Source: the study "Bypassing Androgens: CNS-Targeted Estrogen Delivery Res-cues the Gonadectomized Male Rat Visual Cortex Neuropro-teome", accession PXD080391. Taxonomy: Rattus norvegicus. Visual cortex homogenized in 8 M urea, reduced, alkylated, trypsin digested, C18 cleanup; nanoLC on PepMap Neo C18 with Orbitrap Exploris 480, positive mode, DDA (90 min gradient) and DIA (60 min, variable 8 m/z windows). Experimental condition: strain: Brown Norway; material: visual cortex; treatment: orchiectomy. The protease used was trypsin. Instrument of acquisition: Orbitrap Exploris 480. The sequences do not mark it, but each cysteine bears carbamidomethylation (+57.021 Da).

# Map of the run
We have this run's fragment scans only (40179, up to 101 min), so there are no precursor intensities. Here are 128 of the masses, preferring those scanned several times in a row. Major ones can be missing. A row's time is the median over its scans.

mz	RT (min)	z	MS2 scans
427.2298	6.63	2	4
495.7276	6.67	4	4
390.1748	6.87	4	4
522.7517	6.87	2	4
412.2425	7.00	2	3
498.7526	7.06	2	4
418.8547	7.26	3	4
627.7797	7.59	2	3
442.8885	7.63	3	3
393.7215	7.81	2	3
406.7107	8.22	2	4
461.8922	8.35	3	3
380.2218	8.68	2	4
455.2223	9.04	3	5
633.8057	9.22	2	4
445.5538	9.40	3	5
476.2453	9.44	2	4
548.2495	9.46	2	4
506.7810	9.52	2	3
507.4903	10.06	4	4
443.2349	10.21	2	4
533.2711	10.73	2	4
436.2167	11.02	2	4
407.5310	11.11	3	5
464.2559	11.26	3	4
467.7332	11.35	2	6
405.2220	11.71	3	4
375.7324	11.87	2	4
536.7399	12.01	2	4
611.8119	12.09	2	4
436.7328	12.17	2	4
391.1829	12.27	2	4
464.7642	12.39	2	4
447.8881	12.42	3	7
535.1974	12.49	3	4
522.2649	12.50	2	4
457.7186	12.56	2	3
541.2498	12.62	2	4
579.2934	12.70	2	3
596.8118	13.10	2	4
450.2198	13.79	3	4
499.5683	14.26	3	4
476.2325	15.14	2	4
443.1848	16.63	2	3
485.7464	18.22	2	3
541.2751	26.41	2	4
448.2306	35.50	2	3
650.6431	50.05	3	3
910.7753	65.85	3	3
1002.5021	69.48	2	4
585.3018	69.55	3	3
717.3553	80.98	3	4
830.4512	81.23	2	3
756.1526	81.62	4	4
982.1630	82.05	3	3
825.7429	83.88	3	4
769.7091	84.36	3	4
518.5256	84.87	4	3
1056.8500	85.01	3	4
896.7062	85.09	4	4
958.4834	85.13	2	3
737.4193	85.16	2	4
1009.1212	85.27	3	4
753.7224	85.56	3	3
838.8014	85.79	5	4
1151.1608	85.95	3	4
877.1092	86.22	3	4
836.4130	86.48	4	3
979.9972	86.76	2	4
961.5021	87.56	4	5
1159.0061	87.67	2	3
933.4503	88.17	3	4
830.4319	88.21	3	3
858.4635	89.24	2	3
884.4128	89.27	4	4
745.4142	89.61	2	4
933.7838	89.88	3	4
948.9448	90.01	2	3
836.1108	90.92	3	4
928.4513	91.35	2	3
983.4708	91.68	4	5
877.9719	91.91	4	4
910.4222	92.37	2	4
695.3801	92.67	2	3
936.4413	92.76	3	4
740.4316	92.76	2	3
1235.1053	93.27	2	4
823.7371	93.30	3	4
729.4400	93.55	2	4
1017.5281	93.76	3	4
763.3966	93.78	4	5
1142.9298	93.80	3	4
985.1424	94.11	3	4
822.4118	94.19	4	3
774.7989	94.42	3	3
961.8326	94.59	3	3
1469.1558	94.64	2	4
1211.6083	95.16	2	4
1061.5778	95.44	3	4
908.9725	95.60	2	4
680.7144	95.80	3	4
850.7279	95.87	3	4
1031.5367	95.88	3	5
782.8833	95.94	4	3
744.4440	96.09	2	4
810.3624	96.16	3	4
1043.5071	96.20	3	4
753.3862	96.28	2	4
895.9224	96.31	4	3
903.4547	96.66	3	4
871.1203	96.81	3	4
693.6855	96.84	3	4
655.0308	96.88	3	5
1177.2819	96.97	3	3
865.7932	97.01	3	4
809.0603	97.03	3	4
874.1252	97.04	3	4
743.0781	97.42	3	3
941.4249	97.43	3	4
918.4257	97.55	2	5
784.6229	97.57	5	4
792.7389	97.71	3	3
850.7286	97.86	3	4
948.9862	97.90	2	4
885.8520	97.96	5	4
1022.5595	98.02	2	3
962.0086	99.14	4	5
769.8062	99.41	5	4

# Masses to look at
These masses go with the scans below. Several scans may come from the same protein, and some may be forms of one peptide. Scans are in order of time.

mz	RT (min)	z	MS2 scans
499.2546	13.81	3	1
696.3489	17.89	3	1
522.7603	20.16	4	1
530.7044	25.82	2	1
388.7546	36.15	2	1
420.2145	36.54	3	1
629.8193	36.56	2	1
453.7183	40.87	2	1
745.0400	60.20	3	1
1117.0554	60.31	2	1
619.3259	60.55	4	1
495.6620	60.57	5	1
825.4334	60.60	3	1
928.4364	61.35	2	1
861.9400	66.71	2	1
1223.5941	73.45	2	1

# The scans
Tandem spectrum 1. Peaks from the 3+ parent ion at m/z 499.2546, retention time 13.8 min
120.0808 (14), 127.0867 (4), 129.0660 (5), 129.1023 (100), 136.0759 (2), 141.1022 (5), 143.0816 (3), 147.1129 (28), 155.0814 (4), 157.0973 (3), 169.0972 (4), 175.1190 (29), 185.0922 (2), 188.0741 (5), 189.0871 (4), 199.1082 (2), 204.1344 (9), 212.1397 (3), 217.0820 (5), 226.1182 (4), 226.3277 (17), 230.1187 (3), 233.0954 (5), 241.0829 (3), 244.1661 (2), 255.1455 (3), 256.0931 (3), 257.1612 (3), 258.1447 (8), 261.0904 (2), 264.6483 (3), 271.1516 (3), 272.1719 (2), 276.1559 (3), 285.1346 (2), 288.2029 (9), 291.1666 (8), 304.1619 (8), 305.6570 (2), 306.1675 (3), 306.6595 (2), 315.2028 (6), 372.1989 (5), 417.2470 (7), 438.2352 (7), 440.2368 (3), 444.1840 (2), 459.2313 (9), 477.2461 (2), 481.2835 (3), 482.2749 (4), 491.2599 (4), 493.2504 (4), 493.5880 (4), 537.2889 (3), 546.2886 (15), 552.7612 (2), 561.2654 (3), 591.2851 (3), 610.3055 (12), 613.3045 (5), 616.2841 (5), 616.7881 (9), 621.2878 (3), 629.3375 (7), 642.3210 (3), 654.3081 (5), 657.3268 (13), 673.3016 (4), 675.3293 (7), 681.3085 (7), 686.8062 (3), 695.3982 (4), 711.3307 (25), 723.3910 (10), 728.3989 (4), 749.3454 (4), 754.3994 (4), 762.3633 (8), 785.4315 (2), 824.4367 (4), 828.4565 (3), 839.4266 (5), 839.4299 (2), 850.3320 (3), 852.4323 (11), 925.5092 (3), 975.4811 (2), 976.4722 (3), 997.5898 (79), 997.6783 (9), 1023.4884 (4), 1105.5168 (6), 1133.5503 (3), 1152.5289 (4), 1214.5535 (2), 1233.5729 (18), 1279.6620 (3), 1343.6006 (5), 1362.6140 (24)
What each peak is:
* 120.0808 = immonium F
* 129.1023 = y1-H2O
* 147.1129 = y1
* 204.1344 = y2
* 230.1187 = b4++
* 291.1666 = y3
* 372.1989 = b3
* 438.2352 = y4
* 459.2313 = b4
* 493.2504 = p-H2O+++
* 493.5880 = p-H2O+++ 13C
* 629.3375 = a6
* 654.3081 = y6
* 657.3268 = b6
* 675.3293 = b13++
* 711.3307 = y7
* 785.4315 = b7
* 824.4367 = b8-H2O
* 839.4266 = y8
Peptide matches:
  TNRSPTKGSEFSGK 99%
Source protein: a variant or close relative of Receptor-type tyrosine-protein phosphatase zeta (Ptprz1, Q62656)

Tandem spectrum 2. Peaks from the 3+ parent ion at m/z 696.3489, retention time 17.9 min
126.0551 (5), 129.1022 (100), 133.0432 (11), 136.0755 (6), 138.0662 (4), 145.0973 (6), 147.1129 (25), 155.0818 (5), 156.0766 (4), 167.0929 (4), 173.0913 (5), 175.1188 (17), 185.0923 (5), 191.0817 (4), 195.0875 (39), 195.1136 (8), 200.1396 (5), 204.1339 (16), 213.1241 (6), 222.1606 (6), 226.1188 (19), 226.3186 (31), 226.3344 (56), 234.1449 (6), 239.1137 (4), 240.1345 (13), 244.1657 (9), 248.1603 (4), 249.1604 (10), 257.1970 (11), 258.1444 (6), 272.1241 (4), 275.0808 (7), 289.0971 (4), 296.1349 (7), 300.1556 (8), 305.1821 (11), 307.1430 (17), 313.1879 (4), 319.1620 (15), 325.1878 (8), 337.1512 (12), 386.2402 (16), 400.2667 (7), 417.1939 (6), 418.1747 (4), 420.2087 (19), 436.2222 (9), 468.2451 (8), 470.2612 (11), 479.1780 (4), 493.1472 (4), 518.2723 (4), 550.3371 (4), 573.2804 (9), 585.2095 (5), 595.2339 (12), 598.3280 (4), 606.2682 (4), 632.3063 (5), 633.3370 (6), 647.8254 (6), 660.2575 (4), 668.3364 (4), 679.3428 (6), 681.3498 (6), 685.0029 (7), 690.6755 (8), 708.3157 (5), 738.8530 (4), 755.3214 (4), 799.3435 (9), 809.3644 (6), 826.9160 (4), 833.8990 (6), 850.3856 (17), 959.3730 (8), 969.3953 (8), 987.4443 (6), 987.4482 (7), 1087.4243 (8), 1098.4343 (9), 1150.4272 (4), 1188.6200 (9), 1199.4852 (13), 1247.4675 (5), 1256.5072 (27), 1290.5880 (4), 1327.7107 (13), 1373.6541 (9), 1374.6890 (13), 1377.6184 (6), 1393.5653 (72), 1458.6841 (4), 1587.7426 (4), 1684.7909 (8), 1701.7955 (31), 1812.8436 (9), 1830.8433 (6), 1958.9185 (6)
What each peak is:
* 129.1022 = b2++
* 136.0755 = immonium Y
* 147.1129 = y1
* 248.1603 = y2
* 257.1970 = b2
* 305.1821 = y3
* 325.1878 = internal PQV
* 386.2402 = b3
* 436.2222 = y4
* 573.2804 = y5
* 690.6755 = p-NH3+++
* 738.8530 = y13++
* 850.3856 = y7
* 987.4482 = y8
* 1290.5880 = y11
* 1377.6184 = y12
* 1458.6841 = y13-H2O
* 1701.7955 = y15
* 1812.8436 = y16-H2O
* 1830.8433 = y16
Peptide matches:
  KKEPQVSTTTHYNHMGTK 99%
Source protein: Receptor-type tyrosine-protein phosphatase zeta (Ptprz1, Q62656)
Probable second peptide in the scan: HGTECTLCQCK (2+), giving b2 195.0875, b3 296.1349, y2 307.1430, b5 585.2095, y4 595.2339, y5 708.3157, b7 799.3435, y6 809.3644, b8 959.3730, y7 969.3953, b9 1087.4243, y8 1098.4343, y9 1199.4852, b10 1247.4675, y10 1256.5072

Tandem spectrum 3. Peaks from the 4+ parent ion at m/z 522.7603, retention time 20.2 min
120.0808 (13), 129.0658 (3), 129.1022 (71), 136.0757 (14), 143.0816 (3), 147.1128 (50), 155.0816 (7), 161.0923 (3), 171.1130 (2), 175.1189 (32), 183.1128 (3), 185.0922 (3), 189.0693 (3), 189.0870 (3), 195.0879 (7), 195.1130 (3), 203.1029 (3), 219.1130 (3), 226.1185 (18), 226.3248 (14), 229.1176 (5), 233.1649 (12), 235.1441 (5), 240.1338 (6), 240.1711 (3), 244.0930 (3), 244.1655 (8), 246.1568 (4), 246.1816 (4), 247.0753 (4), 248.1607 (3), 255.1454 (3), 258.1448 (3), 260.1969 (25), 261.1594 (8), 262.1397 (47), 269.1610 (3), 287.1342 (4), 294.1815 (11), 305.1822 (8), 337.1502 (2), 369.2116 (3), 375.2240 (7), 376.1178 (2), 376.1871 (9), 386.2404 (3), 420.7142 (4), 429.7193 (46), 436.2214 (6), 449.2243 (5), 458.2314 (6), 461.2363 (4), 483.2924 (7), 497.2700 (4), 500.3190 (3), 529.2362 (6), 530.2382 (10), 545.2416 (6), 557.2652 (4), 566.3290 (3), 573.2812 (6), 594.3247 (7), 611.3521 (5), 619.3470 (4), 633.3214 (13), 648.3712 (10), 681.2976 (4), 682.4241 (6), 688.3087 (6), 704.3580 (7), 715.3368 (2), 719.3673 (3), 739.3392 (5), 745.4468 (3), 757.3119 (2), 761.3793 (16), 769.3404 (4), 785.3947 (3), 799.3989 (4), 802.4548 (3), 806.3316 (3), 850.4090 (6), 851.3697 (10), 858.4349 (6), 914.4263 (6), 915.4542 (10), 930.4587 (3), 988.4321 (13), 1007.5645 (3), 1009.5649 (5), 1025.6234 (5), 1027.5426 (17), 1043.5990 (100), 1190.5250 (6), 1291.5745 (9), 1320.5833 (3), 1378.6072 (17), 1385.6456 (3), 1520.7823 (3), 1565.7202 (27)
Relative to scan 2, this peptide measures about 0.99 Da heavier. Shared peaks include that scan's b2++, b3, y1, y2, y3, y4 and y5. Shifted by that mass, divided by the ion's charge: that scan's y7 to 851.3697, y8 to 988.4321, y11 to 1291.5745, y12 to 1378.6072, y13++ to 739.3392.
What each peak is:
* 129.1022 = b2++
* 136.0757 = immonium Y
* 147.1128 = y1
* 240.1711 = b2-NH3
* 248.1607 = y2
* 305.1822 = y3
* 369.2116 = b3-NH3
* 386.2404 = b3
* 436.2214 = y4
* 483.2924 = b4
* 545.2416 = y9++
* 573.2812 = y5
* 594.3247 = b5-NH3
* 611.3521 = b5
* 681.2976 = y12-NH3++
* 688.3087 = y6
* 739.3392 = y13++
* 851.3697 = y7
* 988.4321 = y8
* 1190.5250 = y10
* 1291.5745 = y11
* 1378.6072 = y12
Peptide matches:
  KKEPQVSTTTHYN(deam)HMGTK 99%
Source protein: Receptor-type tyrosine-protein phosphatase zeta (Ptprz1, Q62656)

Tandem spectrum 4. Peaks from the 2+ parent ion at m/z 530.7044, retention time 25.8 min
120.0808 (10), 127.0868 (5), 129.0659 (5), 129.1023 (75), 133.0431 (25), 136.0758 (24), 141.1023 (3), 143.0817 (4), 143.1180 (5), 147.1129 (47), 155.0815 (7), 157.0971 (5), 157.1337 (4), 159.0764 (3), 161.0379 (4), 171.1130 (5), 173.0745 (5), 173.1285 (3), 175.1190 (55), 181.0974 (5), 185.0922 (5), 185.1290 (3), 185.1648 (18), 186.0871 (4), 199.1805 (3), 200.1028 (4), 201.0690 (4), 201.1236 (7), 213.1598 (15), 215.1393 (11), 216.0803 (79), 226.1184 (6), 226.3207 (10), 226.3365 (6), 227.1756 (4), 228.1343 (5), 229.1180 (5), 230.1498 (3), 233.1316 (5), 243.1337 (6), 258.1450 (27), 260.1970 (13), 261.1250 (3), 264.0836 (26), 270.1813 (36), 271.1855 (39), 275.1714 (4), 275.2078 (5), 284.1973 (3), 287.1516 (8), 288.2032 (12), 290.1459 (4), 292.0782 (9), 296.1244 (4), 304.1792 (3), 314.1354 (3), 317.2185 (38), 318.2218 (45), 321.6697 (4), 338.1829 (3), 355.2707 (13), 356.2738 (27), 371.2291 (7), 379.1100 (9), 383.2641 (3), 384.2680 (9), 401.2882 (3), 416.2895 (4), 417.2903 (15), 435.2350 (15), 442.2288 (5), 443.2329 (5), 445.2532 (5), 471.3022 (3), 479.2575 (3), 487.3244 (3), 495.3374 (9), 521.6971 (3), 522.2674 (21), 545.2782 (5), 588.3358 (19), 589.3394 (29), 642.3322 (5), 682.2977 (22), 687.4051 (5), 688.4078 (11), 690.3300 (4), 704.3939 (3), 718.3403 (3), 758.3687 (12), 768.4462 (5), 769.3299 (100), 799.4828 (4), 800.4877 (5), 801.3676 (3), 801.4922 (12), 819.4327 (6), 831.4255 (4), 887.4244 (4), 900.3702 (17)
What each peak is:
* 133.0431 = a1
* 136.0758 = immonium Y
* 175.1190 = y1
* 264.0836 = a2
* 292.0782 = b2
* 338.1829 = y2
* 379.1100 = b3
* 435.2350 = y3
* 521.6971 = p-H2O++
* 522.2674 = y4
* 682.2977 = y5
* 769.3299 = y6
* 900.3702 = y7
Peptide matches:
  CMSCSPYR 99%
Source protein: Receptor-type tyrosine-protein phosphatase zeta (Ptprz1, Q62656)

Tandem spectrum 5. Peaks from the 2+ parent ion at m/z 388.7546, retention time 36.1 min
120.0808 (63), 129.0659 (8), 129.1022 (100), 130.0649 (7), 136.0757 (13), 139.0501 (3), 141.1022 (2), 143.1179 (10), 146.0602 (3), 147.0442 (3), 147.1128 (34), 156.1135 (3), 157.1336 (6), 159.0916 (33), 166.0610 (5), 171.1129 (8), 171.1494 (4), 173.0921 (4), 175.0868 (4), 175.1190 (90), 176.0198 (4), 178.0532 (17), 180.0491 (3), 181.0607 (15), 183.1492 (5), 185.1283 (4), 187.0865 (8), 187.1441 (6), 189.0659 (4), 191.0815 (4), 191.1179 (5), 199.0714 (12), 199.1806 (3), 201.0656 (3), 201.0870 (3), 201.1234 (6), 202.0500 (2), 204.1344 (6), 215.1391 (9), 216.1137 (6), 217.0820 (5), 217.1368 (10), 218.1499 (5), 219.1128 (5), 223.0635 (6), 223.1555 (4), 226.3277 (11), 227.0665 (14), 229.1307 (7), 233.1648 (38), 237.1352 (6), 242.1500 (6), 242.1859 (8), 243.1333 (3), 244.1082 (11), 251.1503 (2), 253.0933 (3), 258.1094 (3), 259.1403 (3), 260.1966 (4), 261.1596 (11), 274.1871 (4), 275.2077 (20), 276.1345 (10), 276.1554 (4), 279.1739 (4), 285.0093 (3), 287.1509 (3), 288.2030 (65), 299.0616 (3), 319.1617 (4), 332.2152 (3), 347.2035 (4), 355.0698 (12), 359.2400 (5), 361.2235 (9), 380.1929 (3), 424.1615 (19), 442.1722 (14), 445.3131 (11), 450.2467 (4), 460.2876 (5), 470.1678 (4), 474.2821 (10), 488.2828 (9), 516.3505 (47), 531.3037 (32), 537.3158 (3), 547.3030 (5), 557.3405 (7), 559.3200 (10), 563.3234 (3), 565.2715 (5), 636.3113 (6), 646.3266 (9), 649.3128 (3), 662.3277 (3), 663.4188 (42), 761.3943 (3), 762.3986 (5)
What each peak is:
* 120.0808 = immonium F
* 129.1022 = y1-H2O
* 147.1128 = y1
* 233.1648 = a2
* 242.1859 = y2-H2O
* 260.1966 = y2
* 261.1596 = b2
* 276.1345 = internal FAG
* 332.2152 = y6++
* 445.3131 = y4
* 516.3505 = y5
* 663.4188 = y6
Peptide matches:
  IFAGKIK 70%
Source protein: Protein FAM136A (Fam136a, A0ABK0LS03), if the peptide is right

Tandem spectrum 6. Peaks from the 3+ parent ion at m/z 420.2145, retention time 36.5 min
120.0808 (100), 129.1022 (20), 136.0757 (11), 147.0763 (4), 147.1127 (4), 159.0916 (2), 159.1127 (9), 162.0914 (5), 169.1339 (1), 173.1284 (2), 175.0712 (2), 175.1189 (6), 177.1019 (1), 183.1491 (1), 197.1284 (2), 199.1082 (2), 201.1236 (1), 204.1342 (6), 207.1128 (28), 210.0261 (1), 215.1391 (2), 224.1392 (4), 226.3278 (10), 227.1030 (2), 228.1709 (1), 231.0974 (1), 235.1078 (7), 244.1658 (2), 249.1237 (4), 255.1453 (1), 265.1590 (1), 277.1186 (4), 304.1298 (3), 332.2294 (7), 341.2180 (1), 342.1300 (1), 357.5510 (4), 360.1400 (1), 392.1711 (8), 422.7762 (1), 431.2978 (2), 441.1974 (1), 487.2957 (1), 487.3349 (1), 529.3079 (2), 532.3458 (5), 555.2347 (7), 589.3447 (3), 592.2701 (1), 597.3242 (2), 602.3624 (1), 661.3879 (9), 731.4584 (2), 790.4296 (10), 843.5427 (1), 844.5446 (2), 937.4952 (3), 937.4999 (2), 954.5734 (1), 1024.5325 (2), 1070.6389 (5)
What each peak is:
* 120.0808 = immonium F
* 129.1022 = y1-H2O
* 147.0763 = internal SS-CO
* 147.1127 = y1
* 173.1284 = internal TV-CO
* 175.0712 = internal SS
* 201.1236 = internal TV
* 204.1342 = y2
* 207.1128 = a2
* 228.1709 = internal VK
* 231.0974 = internal ET
* 235.1078 = b2
* 249.1237 = internal FE-CO
* 277.1186 = internal FE
* 304.1298 = b3-H2O
* 332.2294 = y3
* 342.1300 = internal EET-H2O
* 360.1400 = internal EET
* 431.2978 = y4
* 532.3458 = y5
* 661.3879 = y6
* 790.4296 = y7
* 937.4999 = y8
* 1024.5325 = y9
Peptide matches:
  FSSFEETVKGK 99%
Source protein: Receptor-type tyrosine-protein phosphatase zeta (Ptprz1, Q62656)

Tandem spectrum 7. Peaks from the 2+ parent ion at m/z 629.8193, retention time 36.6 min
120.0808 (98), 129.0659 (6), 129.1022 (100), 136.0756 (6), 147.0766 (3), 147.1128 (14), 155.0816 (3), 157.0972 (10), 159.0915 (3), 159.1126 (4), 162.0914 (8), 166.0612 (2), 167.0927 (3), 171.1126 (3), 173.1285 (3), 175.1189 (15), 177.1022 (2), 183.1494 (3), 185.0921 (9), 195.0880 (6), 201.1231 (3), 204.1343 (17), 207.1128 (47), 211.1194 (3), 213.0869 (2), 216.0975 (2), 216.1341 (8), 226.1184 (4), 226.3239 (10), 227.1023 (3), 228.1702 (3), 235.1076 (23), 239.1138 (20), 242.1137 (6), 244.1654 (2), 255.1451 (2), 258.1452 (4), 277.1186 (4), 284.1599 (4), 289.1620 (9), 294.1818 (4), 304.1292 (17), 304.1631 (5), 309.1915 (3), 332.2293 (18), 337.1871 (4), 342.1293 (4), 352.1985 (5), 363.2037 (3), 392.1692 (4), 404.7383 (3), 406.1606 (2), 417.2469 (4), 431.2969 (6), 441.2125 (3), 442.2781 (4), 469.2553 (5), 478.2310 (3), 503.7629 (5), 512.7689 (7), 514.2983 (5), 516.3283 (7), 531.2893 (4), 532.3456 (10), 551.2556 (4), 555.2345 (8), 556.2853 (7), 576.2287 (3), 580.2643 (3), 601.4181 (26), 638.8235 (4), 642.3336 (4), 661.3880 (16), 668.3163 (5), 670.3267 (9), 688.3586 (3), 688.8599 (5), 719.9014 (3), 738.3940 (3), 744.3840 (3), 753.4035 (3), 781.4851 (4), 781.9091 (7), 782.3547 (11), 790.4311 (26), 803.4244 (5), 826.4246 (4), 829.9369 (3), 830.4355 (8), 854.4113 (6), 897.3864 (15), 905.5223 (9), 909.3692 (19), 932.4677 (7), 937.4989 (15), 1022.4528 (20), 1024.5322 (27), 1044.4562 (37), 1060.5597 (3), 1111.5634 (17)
Same neutral mass as scan 6, in a different charge state and at about the same time. The peaks in common include scan 6's y2, y3, y4, y5, y6, y7, y8 and y9.
What each peak is:
* 120.0808 = immonium F
* 129.1022 = y1-H2O
* 147.1128 = y1
* 204.1343 = y2
* 207.1128 = a2
* 235.1076 = b2
* 304.1292 = b3-H2O
* 332.2293 = y3
* 406.1606 = internal FEE
* 431.2969 = y4
* 469.2553 = y8++
* 503.7629 = y9-H2O++
* 512.7689 = y9++
* 532.3456 = y5
* 556.2853 = y10++
* 661.3880 = y6
* 790.4311 = y7
* 937.4989 = y8
* 1024.5322 = y9
* 1111.5634 = y10
Peptide matches:
  FSSFEETVKGK 99%
Source protein: Receptor-type tyrosine-protein phosphatase zeta (Ptprz1, Q62656)

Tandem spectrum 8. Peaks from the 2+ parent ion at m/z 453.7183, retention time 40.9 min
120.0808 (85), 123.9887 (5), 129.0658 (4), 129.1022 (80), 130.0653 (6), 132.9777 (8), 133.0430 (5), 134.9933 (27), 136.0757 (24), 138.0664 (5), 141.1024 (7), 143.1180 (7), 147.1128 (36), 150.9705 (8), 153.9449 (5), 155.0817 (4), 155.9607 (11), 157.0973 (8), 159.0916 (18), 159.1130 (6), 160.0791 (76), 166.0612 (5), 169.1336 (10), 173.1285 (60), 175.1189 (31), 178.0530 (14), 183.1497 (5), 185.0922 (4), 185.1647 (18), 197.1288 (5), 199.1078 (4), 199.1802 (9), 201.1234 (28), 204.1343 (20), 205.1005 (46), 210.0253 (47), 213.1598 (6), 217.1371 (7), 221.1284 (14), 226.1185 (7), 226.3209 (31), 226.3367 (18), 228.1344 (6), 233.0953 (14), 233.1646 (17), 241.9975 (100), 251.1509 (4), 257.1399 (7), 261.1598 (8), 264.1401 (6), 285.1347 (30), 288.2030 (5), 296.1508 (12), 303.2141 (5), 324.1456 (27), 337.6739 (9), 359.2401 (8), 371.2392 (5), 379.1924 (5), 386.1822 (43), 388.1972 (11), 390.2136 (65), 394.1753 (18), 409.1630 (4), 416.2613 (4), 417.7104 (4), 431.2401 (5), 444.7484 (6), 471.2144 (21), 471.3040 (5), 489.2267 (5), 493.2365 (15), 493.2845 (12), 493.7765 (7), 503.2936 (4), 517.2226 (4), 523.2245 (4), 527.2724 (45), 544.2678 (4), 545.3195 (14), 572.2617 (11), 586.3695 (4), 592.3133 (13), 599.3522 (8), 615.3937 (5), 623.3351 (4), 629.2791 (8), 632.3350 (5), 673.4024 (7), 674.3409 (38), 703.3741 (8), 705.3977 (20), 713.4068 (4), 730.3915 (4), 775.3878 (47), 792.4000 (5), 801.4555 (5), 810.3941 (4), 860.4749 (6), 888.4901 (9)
What each peak is:
* 120.0808 = immonium F
* 129.1022 = y1-H2O
* 147.1128 = y1
* 159.0916 = immonium W
* 204.1343 = y2
* 205.1005 = a2
* 233.0953 = b2
* 264.1401 = y4++
* 337.6739 = y5++
* 379.1924 = y6-H2O++
* 386.1822 = internal TFH
* 388.1972 = y6++
* 390.2136 = y3
* 471.2144 = internal FHW
* 489.2267 = a4
* 517.2226 = b4
* 527.2724 = y4
* 572.2617 = internal TFHW
* 674.3409 = y5
* 775.3878 = y6
Peptide matches:
  MTFHWGK 99%
Source protein: Receptor-type tyrosine-protein phosphatase zeta (Ptprz1, Q62656)

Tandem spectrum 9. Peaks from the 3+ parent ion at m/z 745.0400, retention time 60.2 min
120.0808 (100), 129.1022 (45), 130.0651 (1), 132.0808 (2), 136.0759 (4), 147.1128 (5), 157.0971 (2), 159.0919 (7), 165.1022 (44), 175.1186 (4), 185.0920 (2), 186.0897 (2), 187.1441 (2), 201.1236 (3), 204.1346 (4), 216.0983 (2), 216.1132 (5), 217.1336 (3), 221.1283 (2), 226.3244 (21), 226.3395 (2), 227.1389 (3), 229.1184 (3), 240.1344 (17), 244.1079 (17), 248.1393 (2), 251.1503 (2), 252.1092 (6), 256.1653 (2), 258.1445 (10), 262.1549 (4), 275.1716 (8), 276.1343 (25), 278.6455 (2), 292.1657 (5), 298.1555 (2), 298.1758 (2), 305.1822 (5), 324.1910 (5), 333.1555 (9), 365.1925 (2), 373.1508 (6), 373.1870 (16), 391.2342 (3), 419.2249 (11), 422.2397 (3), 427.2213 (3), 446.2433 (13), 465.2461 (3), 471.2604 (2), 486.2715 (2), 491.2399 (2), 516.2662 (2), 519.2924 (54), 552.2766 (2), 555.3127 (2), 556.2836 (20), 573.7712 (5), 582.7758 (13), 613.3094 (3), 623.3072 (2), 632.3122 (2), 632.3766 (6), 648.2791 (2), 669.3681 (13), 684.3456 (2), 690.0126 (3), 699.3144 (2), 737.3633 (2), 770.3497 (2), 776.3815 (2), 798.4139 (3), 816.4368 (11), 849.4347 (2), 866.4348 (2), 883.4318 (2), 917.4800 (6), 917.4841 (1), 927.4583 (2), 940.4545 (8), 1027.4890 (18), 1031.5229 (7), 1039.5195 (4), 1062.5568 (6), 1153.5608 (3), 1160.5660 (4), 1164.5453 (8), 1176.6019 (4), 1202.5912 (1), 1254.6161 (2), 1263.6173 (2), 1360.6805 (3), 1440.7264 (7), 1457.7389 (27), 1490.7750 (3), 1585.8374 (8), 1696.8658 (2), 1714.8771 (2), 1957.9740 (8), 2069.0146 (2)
What each peak is:
* 120.0808 = immonium F
* 129.1022 = y1-H2O
* 147.1128 = y1
* 159.0919 = immonium W
* 204.1346 = y2
* 248.1393 = a2
* 276.1343 = b2
* 278.6455 = y5++
* 298.1758 = internal PSL
* 305.1822 = y3
* 333.1555 = b3
* 365.1925 = internal IHN
* 373.1508 = internal GWE
* 419.2249 = y4
* 427.2213 = internal PSLE
* 516.2662 = y9++
* 556.2836 = y5
* 648.2791 = b5
* 669.3681 = y6
* 816.4368 = y7
* 849.4347 = y15-NH3++
* 917.4841 = y8
* 1031.5229 = y9
* 1160.5660 = y10
* 1202.5912 = b10
* 1360.6805 = y12
* 1457.7389 = y13
* 1585.8374 = y14
* 1696.8658 = y15-H2O
* 1714.8771 = y15
* 1957.9740 = y17
Peptide matches:
  FQGWEKPSLENTFIHNTGK 99%
Source protein: Receptor-type tyrosine-protein phosphatase zeta (Ptprz1, Q62656)

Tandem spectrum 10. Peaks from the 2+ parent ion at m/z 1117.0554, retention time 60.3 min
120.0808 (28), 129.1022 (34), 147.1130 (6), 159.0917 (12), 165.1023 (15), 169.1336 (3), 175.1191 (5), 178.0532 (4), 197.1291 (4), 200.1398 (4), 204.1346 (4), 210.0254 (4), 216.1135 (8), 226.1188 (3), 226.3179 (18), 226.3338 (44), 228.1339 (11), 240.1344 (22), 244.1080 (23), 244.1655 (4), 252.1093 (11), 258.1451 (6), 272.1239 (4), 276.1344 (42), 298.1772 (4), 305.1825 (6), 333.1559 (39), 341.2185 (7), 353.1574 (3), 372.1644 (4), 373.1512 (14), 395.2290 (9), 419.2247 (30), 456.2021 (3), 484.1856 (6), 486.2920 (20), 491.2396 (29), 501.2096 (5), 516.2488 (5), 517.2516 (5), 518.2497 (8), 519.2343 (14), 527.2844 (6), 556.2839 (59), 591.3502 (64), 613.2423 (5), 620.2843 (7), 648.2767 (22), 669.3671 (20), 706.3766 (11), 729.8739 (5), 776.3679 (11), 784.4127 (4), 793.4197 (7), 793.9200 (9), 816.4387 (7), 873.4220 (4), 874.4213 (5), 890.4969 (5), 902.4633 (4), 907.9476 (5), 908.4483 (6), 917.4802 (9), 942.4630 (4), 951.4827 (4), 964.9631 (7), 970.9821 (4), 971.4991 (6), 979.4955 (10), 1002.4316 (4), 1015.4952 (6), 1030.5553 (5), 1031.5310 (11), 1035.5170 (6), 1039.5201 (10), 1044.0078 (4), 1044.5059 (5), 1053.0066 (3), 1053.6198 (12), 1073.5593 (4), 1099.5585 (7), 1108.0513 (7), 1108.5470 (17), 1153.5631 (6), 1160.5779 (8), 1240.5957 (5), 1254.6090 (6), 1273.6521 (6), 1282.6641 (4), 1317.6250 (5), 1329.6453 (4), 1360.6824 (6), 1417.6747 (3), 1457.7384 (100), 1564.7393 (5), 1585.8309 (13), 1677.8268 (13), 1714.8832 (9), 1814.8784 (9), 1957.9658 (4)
Same neutral mass as scan 9, at another charge and at about the same time. The peaks in common include scan 9's y8, y9, y10, y12, y13, y14, y15 and y17.
What each peak is:
* 120.0808 = immonium F
* 129.1022 = y1-H2O
* 147.1130 = y1
* 159.0917 = immonium W
* 204.1346 = y2
* 216.1135 = internal GW-CO
* 240.1344 = internal EK-H2O
* 244.1080 = internal GW
* 252.1093 = internal HN
* 258.1451 = internal EK
* 276.1344 = b2
* 298.1772 = internal PSL
* 305.1825 = y3
* 333.1559 = b3
* 353.1574 = internal HNT
* 372.1644 = internal QGW
* 373.1512 = internal GWE
* 419.2247 = y4
* 491.2396 = a4
* 501.2096 = internal QGWE
* 519.2343 = b4
* 556.2839 = y5
* 620.2843 = a5
* 648.2767 = b5
* 669.3671 = y6
* 776.3679 = b6
* 784.4127 = y14-H2O++
* 793.4197 = y14++
* 793.9200 = y14++ 13C
* 816.4387 = y7
* 873.4220 = b7
* 907.9476 = b15++
* 908.4483 = b15++ 13C
* 917.4802 = y8
* 964.9631 = b16++
* 970.9821 = y17-NH3++
* 979.4955 = y17++
* 1015.4952 = b17++
* 1031.5310 = y9
* 1044.0078 = b18++
* 1044.5059 = b18++ 13C
* 1108.0513 = p-H2O++
* 1108.5470 = p-NH3++
* 1160.5779 = y10
* 1273.6521 = y11
* 1360.6824 = y12
* 1417.6747 = b12
* 1457.7384 = y13
* 1564.7393 = b13
* 1585.8309 = y14
* 1677.8268 = b14
* 1714.8832 = y15
* 1814.8784 = b15
* 1957.9658 = y17
Peptide matches:
  FQGWEKPSLENTFIHNTGK 99%
Source protein: Receptor-type tyrosine-protein phosphatase zeta (Ptprz1, Q62656)

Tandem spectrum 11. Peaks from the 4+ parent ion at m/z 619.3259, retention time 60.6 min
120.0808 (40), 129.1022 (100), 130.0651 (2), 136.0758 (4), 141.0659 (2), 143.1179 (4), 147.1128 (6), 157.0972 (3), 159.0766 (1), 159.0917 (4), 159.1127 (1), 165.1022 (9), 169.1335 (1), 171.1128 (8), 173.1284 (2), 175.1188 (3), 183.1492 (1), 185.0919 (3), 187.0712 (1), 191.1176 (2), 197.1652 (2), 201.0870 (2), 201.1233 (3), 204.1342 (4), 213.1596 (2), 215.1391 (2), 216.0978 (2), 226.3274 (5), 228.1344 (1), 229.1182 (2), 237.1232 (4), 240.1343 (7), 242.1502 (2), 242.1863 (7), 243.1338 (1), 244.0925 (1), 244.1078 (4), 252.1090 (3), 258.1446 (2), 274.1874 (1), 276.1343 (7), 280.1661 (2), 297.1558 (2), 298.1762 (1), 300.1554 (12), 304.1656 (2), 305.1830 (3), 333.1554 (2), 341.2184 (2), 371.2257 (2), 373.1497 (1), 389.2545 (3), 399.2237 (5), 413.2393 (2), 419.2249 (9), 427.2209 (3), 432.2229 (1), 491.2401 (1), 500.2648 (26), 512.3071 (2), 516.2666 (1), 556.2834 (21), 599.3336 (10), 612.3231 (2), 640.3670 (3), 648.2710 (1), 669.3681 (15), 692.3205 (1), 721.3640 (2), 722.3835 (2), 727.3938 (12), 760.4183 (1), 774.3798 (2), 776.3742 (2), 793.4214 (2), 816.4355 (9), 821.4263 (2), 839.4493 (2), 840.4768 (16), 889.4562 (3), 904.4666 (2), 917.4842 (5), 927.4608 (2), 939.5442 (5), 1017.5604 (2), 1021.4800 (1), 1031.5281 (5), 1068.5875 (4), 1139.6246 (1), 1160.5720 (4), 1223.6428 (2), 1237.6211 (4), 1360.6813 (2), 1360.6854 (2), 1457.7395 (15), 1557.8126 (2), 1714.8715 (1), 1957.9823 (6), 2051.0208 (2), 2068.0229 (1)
Against scan 9, the neutral mass is about 241.18 Da heavier. Recurring here: that scan's y8, y9, y9++, y10, y12, y13, y15 and y17. Moved by the same mass: scan 9's b5 to 889.4562 (b7 here).
What each peak is:
* 120.0808 = immonium F
* 129.1022 = y1-H2O
* 147.1128 = y1
* 159.0917 = immonium W
* 204.1342 = y2
* 242.1863 = b2
* 280.1661 = internal PSL-H2O
* 298.1762 = internal PSL
* 305.1830 = y3
* 333.1554 = internal FQG
* 373.1497 = internal GWE
* 389.2545 = b3
* 419.2249 = y4
* 427.2209 = internal PSLE
* 516.2666 = y9++
* 556.2834 = y5
* 669.3681 = y6
* 722.3835 = b12++
* 760.4183 = b6
* 793.4214 = y14++
* 816.4355 = y7
* 889.4562 = b7
* 917.4842 = y8
* 1017.5604 = b8
* 1031.5281 = y9
* 1160.5720 = y10
* 1360.6854 = y12
* 1457.7395 = y13
* 1557.8126 = b13
* 1714.8715 = y15
* 1957.9823 = y17
* 2068.0229 = y18-H2O
Peptide matches:
  LKFQGWEKPSLENTFIHNTGK 99%
Source protein: Receptor-type tyrosine-protein phosphatase zeta (Ptprz1, Q62656)

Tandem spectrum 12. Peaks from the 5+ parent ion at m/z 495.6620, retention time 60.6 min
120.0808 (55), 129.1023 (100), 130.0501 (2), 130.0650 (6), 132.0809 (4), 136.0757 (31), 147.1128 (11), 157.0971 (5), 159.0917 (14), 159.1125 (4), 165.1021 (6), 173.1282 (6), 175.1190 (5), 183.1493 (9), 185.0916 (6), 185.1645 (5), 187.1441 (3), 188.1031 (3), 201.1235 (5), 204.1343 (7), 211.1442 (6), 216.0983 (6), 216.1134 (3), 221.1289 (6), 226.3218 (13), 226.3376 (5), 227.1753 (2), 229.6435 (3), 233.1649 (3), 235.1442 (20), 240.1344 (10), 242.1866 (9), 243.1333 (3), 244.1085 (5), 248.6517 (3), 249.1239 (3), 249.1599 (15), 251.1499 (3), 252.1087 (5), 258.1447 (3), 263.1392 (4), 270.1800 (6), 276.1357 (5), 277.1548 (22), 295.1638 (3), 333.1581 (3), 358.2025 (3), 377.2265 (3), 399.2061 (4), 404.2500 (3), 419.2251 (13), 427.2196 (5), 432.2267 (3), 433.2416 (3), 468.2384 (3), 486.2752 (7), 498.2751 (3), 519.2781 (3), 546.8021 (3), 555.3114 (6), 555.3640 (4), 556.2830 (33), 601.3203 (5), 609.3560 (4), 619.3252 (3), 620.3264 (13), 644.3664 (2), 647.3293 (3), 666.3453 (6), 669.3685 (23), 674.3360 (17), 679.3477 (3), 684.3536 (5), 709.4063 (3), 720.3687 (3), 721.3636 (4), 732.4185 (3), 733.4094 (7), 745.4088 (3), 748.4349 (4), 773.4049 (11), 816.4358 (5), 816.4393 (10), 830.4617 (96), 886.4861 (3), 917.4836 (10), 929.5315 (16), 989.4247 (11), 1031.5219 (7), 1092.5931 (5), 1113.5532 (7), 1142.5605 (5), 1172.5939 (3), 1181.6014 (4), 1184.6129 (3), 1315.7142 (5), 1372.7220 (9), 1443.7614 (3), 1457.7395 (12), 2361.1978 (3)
The same neutral mass as scan 11, at another charge and at about the same time. The peaks in common include scan 11's y2, y4, y5, y6, y7, y8, y9 and y13.
What each peak is:
* 120.0808 = immonium F
* 129.1023 = y1-H2O
* 147.1128 = y1
* 159.0917 = immonium W
* 204.1343 = y2
* 242.1866 = b2
* 333.1581 = internal FQG
* 419.2251 = y4
* 427.2196 = internal PSLE
* 556.2830 = y5
* 601.3203 = b10++
* 619.3252 = p++++
* 669.3685 = y6
* 720.3687 = y13-H2O++
* 816.4358 = y7
* 917.4836 = y8
* 1031.5219 = y9
* 1142.5605 = y10-H2O
* 1172.5939 = y20-NH3++
* 1184.6129 = b10-NH3
* 1443.7614 = b12
* 1457.7395 = y13
* 2361.1978 = y20
Peptide matches:
  LKFQGWEKPSLENTFIHNTGK 99%
Source protein: Receptor-type tyrosine-protein phosphatase zeta (Ptprz1, Q62656)
Probable second peptide in the scan: M(ox)KPLMGVIYVPLTDKEK (4+), giving b2 276.1357, y3 404.2500, b4 486.2752, y4 519.2781, y5 620.3264, b6 674.3360, y6 733.4094, b7 773.4049, y7 830.4617, b8 886.4861, y8 929.5315, y9 1092.5931

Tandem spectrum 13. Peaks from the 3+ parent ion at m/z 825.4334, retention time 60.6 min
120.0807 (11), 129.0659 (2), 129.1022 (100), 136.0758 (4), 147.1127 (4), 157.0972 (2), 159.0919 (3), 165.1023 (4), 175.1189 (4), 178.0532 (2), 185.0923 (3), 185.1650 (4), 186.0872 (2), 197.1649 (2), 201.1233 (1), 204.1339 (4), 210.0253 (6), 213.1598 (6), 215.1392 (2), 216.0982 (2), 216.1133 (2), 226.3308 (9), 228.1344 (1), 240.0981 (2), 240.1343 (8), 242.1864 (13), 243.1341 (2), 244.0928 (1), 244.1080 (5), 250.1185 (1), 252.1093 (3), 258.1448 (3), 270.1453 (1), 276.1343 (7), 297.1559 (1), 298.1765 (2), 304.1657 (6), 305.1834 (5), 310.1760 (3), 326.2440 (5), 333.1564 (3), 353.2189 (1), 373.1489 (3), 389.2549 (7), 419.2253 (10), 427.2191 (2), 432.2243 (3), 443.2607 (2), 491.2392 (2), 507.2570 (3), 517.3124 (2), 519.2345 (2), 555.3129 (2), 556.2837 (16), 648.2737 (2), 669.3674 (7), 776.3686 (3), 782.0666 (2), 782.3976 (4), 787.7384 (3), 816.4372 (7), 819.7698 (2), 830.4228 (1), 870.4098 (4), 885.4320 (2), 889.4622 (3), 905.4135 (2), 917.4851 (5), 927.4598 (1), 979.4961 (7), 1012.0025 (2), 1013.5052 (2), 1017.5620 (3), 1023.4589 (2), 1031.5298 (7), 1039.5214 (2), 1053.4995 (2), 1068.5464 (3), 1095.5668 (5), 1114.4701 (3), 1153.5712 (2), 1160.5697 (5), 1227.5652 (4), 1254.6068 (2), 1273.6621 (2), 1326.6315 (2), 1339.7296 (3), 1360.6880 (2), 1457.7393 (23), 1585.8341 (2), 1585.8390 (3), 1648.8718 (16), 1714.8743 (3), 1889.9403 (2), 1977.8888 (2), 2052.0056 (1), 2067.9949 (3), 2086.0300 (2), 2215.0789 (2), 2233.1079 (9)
Same neutral mass as scan 11, at another charge and at about the same time. Recurring here: that scan's y6, y7, y8, y9, y10, y12, y13 and y15.
What each peak is:
* 120.0807 = immonium F
* 129.1022 = y1-H2O
* 147.1127 = y1
* 159.0919 = immonium W
* 204.1339 = y2
* 242.1864 = b2
* 298.1765 = internal PSL
* 305.1834 = y3
* 333.1564 = internal FQG
* 373.1489 = internal GWE
* 389.2549 = b3
* 419.2253 = y4
* 427.2191 = internal PSLE
* 507.2570 = y9-H2O++
* 517.3124 = b4
* 519.2345 = internal FQGW
* 556.2837 = y5
* 669.3674 = y6
* 787.7384 = y20+++
* 816.4372 = y7
* 889.4622 = b7
* 917.4851 = y8
* 979.4961 = y17++
* 1031.5298 = y9
* 1160.5697 = y10
* 1273.6621 = y11
* 1360.6880 = y12
* 1457.7393 = y13
* 1585.8341 = y14
* 1714.8743 = y15
* 2086.0300 = y18
* 2215.0789 = y19-H2O
* 2233.1079 = y19
Peptide matches:
  LKFQGWEKPSLENTFIHNTGK 99%
Source protein: Receptor-type tyrosine-protein phosphatase zeta (Ptprz1, Q62656)

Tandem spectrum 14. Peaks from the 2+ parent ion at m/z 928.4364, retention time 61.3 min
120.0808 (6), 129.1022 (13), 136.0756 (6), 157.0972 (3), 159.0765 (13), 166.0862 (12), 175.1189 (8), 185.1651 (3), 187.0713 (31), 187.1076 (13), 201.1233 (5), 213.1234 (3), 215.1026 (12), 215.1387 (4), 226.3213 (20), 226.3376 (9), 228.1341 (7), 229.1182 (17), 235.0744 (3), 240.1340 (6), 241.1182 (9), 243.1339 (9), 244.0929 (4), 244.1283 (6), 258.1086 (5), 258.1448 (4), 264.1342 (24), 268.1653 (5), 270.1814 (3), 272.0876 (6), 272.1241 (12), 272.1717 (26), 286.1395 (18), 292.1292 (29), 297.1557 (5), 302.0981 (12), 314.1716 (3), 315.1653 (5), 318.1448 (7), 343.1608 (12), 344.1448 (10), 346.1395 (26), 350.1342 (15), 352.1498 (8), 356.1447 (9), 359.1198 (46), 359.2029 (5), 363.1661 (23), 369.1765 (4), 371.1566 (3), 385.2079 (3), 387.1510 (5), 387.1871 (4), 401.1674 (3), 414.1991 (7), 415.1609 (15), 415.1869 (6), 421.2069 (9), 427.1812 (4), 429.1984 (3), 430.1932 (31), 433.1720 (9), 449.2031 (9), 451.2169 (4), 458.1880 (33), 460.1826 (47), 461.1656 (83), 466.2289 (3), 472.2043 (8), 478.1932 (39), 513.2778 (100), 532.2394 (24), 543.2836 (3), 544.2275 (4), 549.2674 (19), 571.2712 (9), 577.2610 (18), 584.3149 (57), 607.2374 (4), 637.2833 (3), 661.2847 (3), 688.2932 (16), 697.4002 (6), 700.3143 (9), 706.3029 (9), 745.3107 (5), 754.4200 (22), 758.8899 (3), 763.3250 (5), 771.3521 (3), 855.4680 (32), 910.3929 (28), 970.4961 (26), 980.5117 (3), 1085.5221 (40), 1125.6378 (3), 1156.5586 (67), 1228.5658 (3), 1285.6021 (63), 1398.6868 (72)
What each peak is:
* 129.1022 = internal GV-CO
* 157.0972 = internal GV
* 159.0765 = a2
* 175.1189 = y1
* 187.0713 = b2
* 215.1387 = internal LE-CO
* 243.1339 = internal LE
* 244.0929 = internal ADG
* 270.1814 = internal GVL
* 272.1241 = internal DGV
* 272.1717 = y2
* 302.0981 = b3
* 314.1716 = internal LEA
* 343.1608 = internal ADGV
* 359.1198 = b4
* 359.2029 = y3
* 385.2079 = internal DGVL
* 387.1871 = internal DTGI
* 429.1984 = internal LEAD
* 430.1932 = a5
* 458.1880 = b5
* 513.2778 = y5
* 571.2712 = b6
* 584.3149 = y6
* 697.4002 = y7
* 700.3143 = b7
* 754.4200 = y8
* 771.3521 = b8
* 855.4680 = y9
* 970.4961 = y10
* 1085.5221 = y11
* 1156.5586 = y12
* 1285.6021 = y13
* 1398.6868 = y14
Peptide matches:
  DADGVLEADDTGIAPGSPR 99%
Source protein: Receptor-type tyrosine-protein phosphatase zeta (Ptprz1, Q62656)

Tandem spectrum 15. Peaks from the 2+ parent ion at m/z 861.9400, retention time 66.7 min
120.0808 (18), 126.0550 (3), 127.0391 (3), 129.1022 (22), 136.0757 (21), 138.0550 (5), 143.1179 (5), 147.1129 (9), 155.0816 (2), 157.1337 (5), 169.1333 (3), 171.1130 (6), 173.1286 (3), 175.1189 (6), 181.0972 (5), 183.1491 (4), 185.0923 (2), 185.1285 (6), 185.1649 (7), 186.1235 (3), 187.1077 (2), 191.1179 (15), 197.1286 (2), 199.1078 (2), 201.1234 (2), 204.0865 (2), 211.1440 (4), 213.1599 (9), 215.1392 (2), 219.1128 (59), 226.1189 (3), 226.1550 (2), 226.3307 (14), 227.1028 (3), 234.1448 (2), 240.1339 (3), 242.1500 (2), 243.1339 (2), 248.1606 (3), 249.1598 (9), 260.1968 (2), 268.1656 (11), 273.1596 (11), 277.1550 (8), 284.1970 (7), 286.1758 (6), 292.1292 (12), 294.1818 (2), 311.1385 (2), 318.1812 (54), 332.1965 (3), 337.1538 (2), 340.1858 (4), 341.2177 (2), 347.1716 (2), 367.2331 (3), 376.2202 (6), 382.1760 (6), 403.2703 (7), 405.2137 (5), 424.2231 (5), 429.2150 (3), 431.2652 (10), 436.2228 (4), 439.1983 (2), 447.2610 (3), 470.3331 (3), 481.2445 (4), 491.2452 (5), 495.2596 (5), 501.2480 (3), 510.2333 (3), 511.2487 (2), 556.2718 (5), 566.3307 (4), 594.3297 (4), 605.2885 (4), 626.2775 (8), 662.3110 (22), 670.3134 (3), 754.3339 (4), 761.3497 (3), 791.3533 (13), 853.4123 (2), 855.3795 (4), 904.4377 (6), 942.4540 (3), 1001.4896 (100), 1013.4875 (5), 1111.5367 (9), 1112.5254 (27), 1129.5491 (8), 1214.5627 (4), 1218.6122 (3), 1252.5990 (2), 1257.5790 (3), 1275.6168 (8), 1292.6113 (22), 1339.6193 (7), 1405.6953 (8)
What each peak is:
* 120.0808 = immonium F
* 129.1022 = y1-H2O
* 136.0757 = immonium Y
* 143.1179 = internal AV-CO
* 147.1129 = y1
* 171.1130 = internal AV
* 183.1491 = internal PL-CO
* 185.1649 = internal VL-CO
* 191.1179 = a2
* 211.1440 = internal PL
* 213.1599 = internal VL
* 215.1392 = internal LE-CO
* 219.1128 = b2
* 226.1189 = internal QP
* 243.1339 = internal LE
* 248.1606 = y2
* 249.1598 = internal LY-CO
* 277.1550 = internal LY
* 284.1970 = internal AVL
* 292.1292 = internal YQ
* 318.1812 = b3
* 340.1858 = internal PLE
* 376.2202 = y3
* 403.2703 = a4
* 405.2137 = internal LYQ
* 431.2652 = b4
* 447.2610 = internal AVLY
* 491.2452 = y4
* 501.2480 = y9++
* 511.2487 = internal PLEGN
* 556.2718 = y10-H2O++
* 566.3307 = a5
* 594.3297 = b5
* 605.2885 = y5
* 626.2775 = internal PLEGND
* 662.3110 = y6
* 791.3533 = y7
* 904.4377 = y8
* 1001.4896 = y9
* 1111.5367 = y10-H2O
* 1112.5254 = y10-NH3
* 1129.5491 = y10
* 1292.6113 = y11
* 1405.6953 = y12
Peptide matches:
  FAVLYQPLEGNDQTK 99%
Source protein: Receptor-type tyrosine-protein phosphatase zeta (Ptprz1, Q62656)

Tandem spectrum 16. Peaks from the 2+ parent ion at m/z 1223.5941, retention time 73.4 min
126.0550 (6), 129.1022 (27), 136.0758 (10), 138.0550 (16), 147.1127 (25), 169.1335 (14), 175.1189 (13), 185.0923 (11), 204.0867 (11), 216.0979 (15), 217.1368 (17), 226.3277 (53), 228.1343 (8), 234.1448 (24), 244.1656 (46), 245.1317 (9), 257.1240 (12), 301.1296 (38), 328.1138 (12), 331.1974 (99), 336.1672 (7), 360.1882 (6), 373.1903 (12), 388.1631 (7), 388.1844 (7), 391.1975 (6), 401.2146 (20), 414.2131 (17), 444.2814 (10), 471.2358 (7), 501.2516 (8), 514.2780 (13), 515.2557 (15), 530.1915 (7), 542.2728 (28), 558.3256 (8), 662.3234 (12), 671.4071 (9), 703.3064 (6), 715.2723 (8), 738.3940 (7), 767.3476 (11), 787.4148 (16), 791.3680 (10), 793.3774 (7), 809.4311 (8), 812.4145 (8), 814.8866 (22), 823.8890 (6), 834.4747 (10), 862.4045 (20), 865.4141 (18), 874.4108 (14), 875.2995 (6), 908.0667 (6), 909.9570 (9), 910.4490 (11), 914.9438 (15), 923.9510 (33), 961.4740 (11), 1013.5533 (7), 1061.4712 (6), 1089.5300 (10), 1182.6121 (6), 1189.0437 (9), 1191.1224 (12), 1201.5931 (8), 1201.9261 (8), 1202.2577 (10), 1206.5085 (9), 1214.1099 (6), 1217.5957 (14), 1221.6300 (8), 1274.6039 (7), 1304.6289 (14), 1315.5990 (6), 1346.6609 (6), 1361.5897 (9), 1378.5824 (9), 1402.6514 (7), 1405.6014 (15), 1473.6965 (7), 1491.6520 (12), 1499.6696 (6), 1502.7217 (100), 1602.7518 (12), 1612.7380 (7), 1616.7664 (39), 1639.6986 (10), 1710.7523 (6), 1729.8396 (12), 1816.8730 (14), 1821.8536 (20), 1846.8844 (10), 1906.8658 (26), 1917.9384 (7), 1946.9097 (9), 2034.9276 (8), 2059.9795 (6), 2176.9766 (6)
What each peak is:
* 175.1189 = y1
* 401.2146 = y3
* 515.2557 = y4
* 662.3234 = y5
* 791.3680 = y6
* 812.4145 = b8-H2O
* 862.4045 = y7
* 961.4740 = y8
* 1089.5300 = y9
* 1217.5957 = y10
* 1304.6289 = y11
* 1502.7217 = y13
* 1616.7664 = y14
* 1729.8396 = y15
* 1816.8730 = y16
* 1917.9384 = y17
Peptide matches:
  SDVLNTSLNPTSQQVAEFNPER 99%
Source protein: Receptor-type tyrosine-protein phosphatase zeta (Ptprz1, Q62656)

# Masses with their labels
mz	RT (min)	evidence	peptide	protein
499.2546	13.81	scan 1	TNRSPTKGSEFSGK	a variant or close relative of Ptprz1
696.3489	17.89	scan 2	KKEPQVSTTTHYNHMGTK	Ptprz1
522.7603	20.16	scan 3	KKEPQVSTTTHYN(deam)HMGTK	Ptprz1
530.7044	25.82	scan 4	CMSCSPYR	Ptprz1
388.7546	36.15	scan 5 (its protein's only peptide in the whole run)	IFAGKIK (uncertain)	Fam136a, if the peptide is right (rests on one peptide)
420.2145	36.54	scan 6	FSSFEETVKGK	Ptprz1
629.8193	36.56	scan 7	FSSFEETVKGK	Ptprz1
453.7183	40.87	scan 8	MTFHWGK	Ptprz1
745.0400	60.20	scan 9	FQGWEKPSLENTFIHNTGK	Ptprz1
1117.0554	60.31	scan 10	FQGWEKPSLENTFIHNTGK	Ptprz1
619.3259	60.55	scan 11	LKFQGWEKPSLENTFIHNTGK	Ptprz1
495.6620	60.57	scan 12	LKFQGWEKPSLENTFIHNTGK	Ptprz1
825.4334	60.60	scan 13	LKFQGWEKPSLENTFIHNTGK	Ptprz1
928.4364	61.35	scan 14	DADGVLEADDTGIAPGSPR	Ptprz1
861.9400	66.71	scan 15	FAVLYQPLEGNDQTK	Ptprz1
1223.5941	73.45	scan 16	SDVLNTSLNPTSQQVAEFNPER	Ptprz1

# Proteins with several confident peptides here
- Scans 1, 2, 3, 4, 6, 7, 8, 9, 10, 11, 12, 13, 14, 15 and 16: 10 peptides of Receptor-type tyrosine-protein phosphatase zeta (Ptprz1, Q62656) or of its close relatives.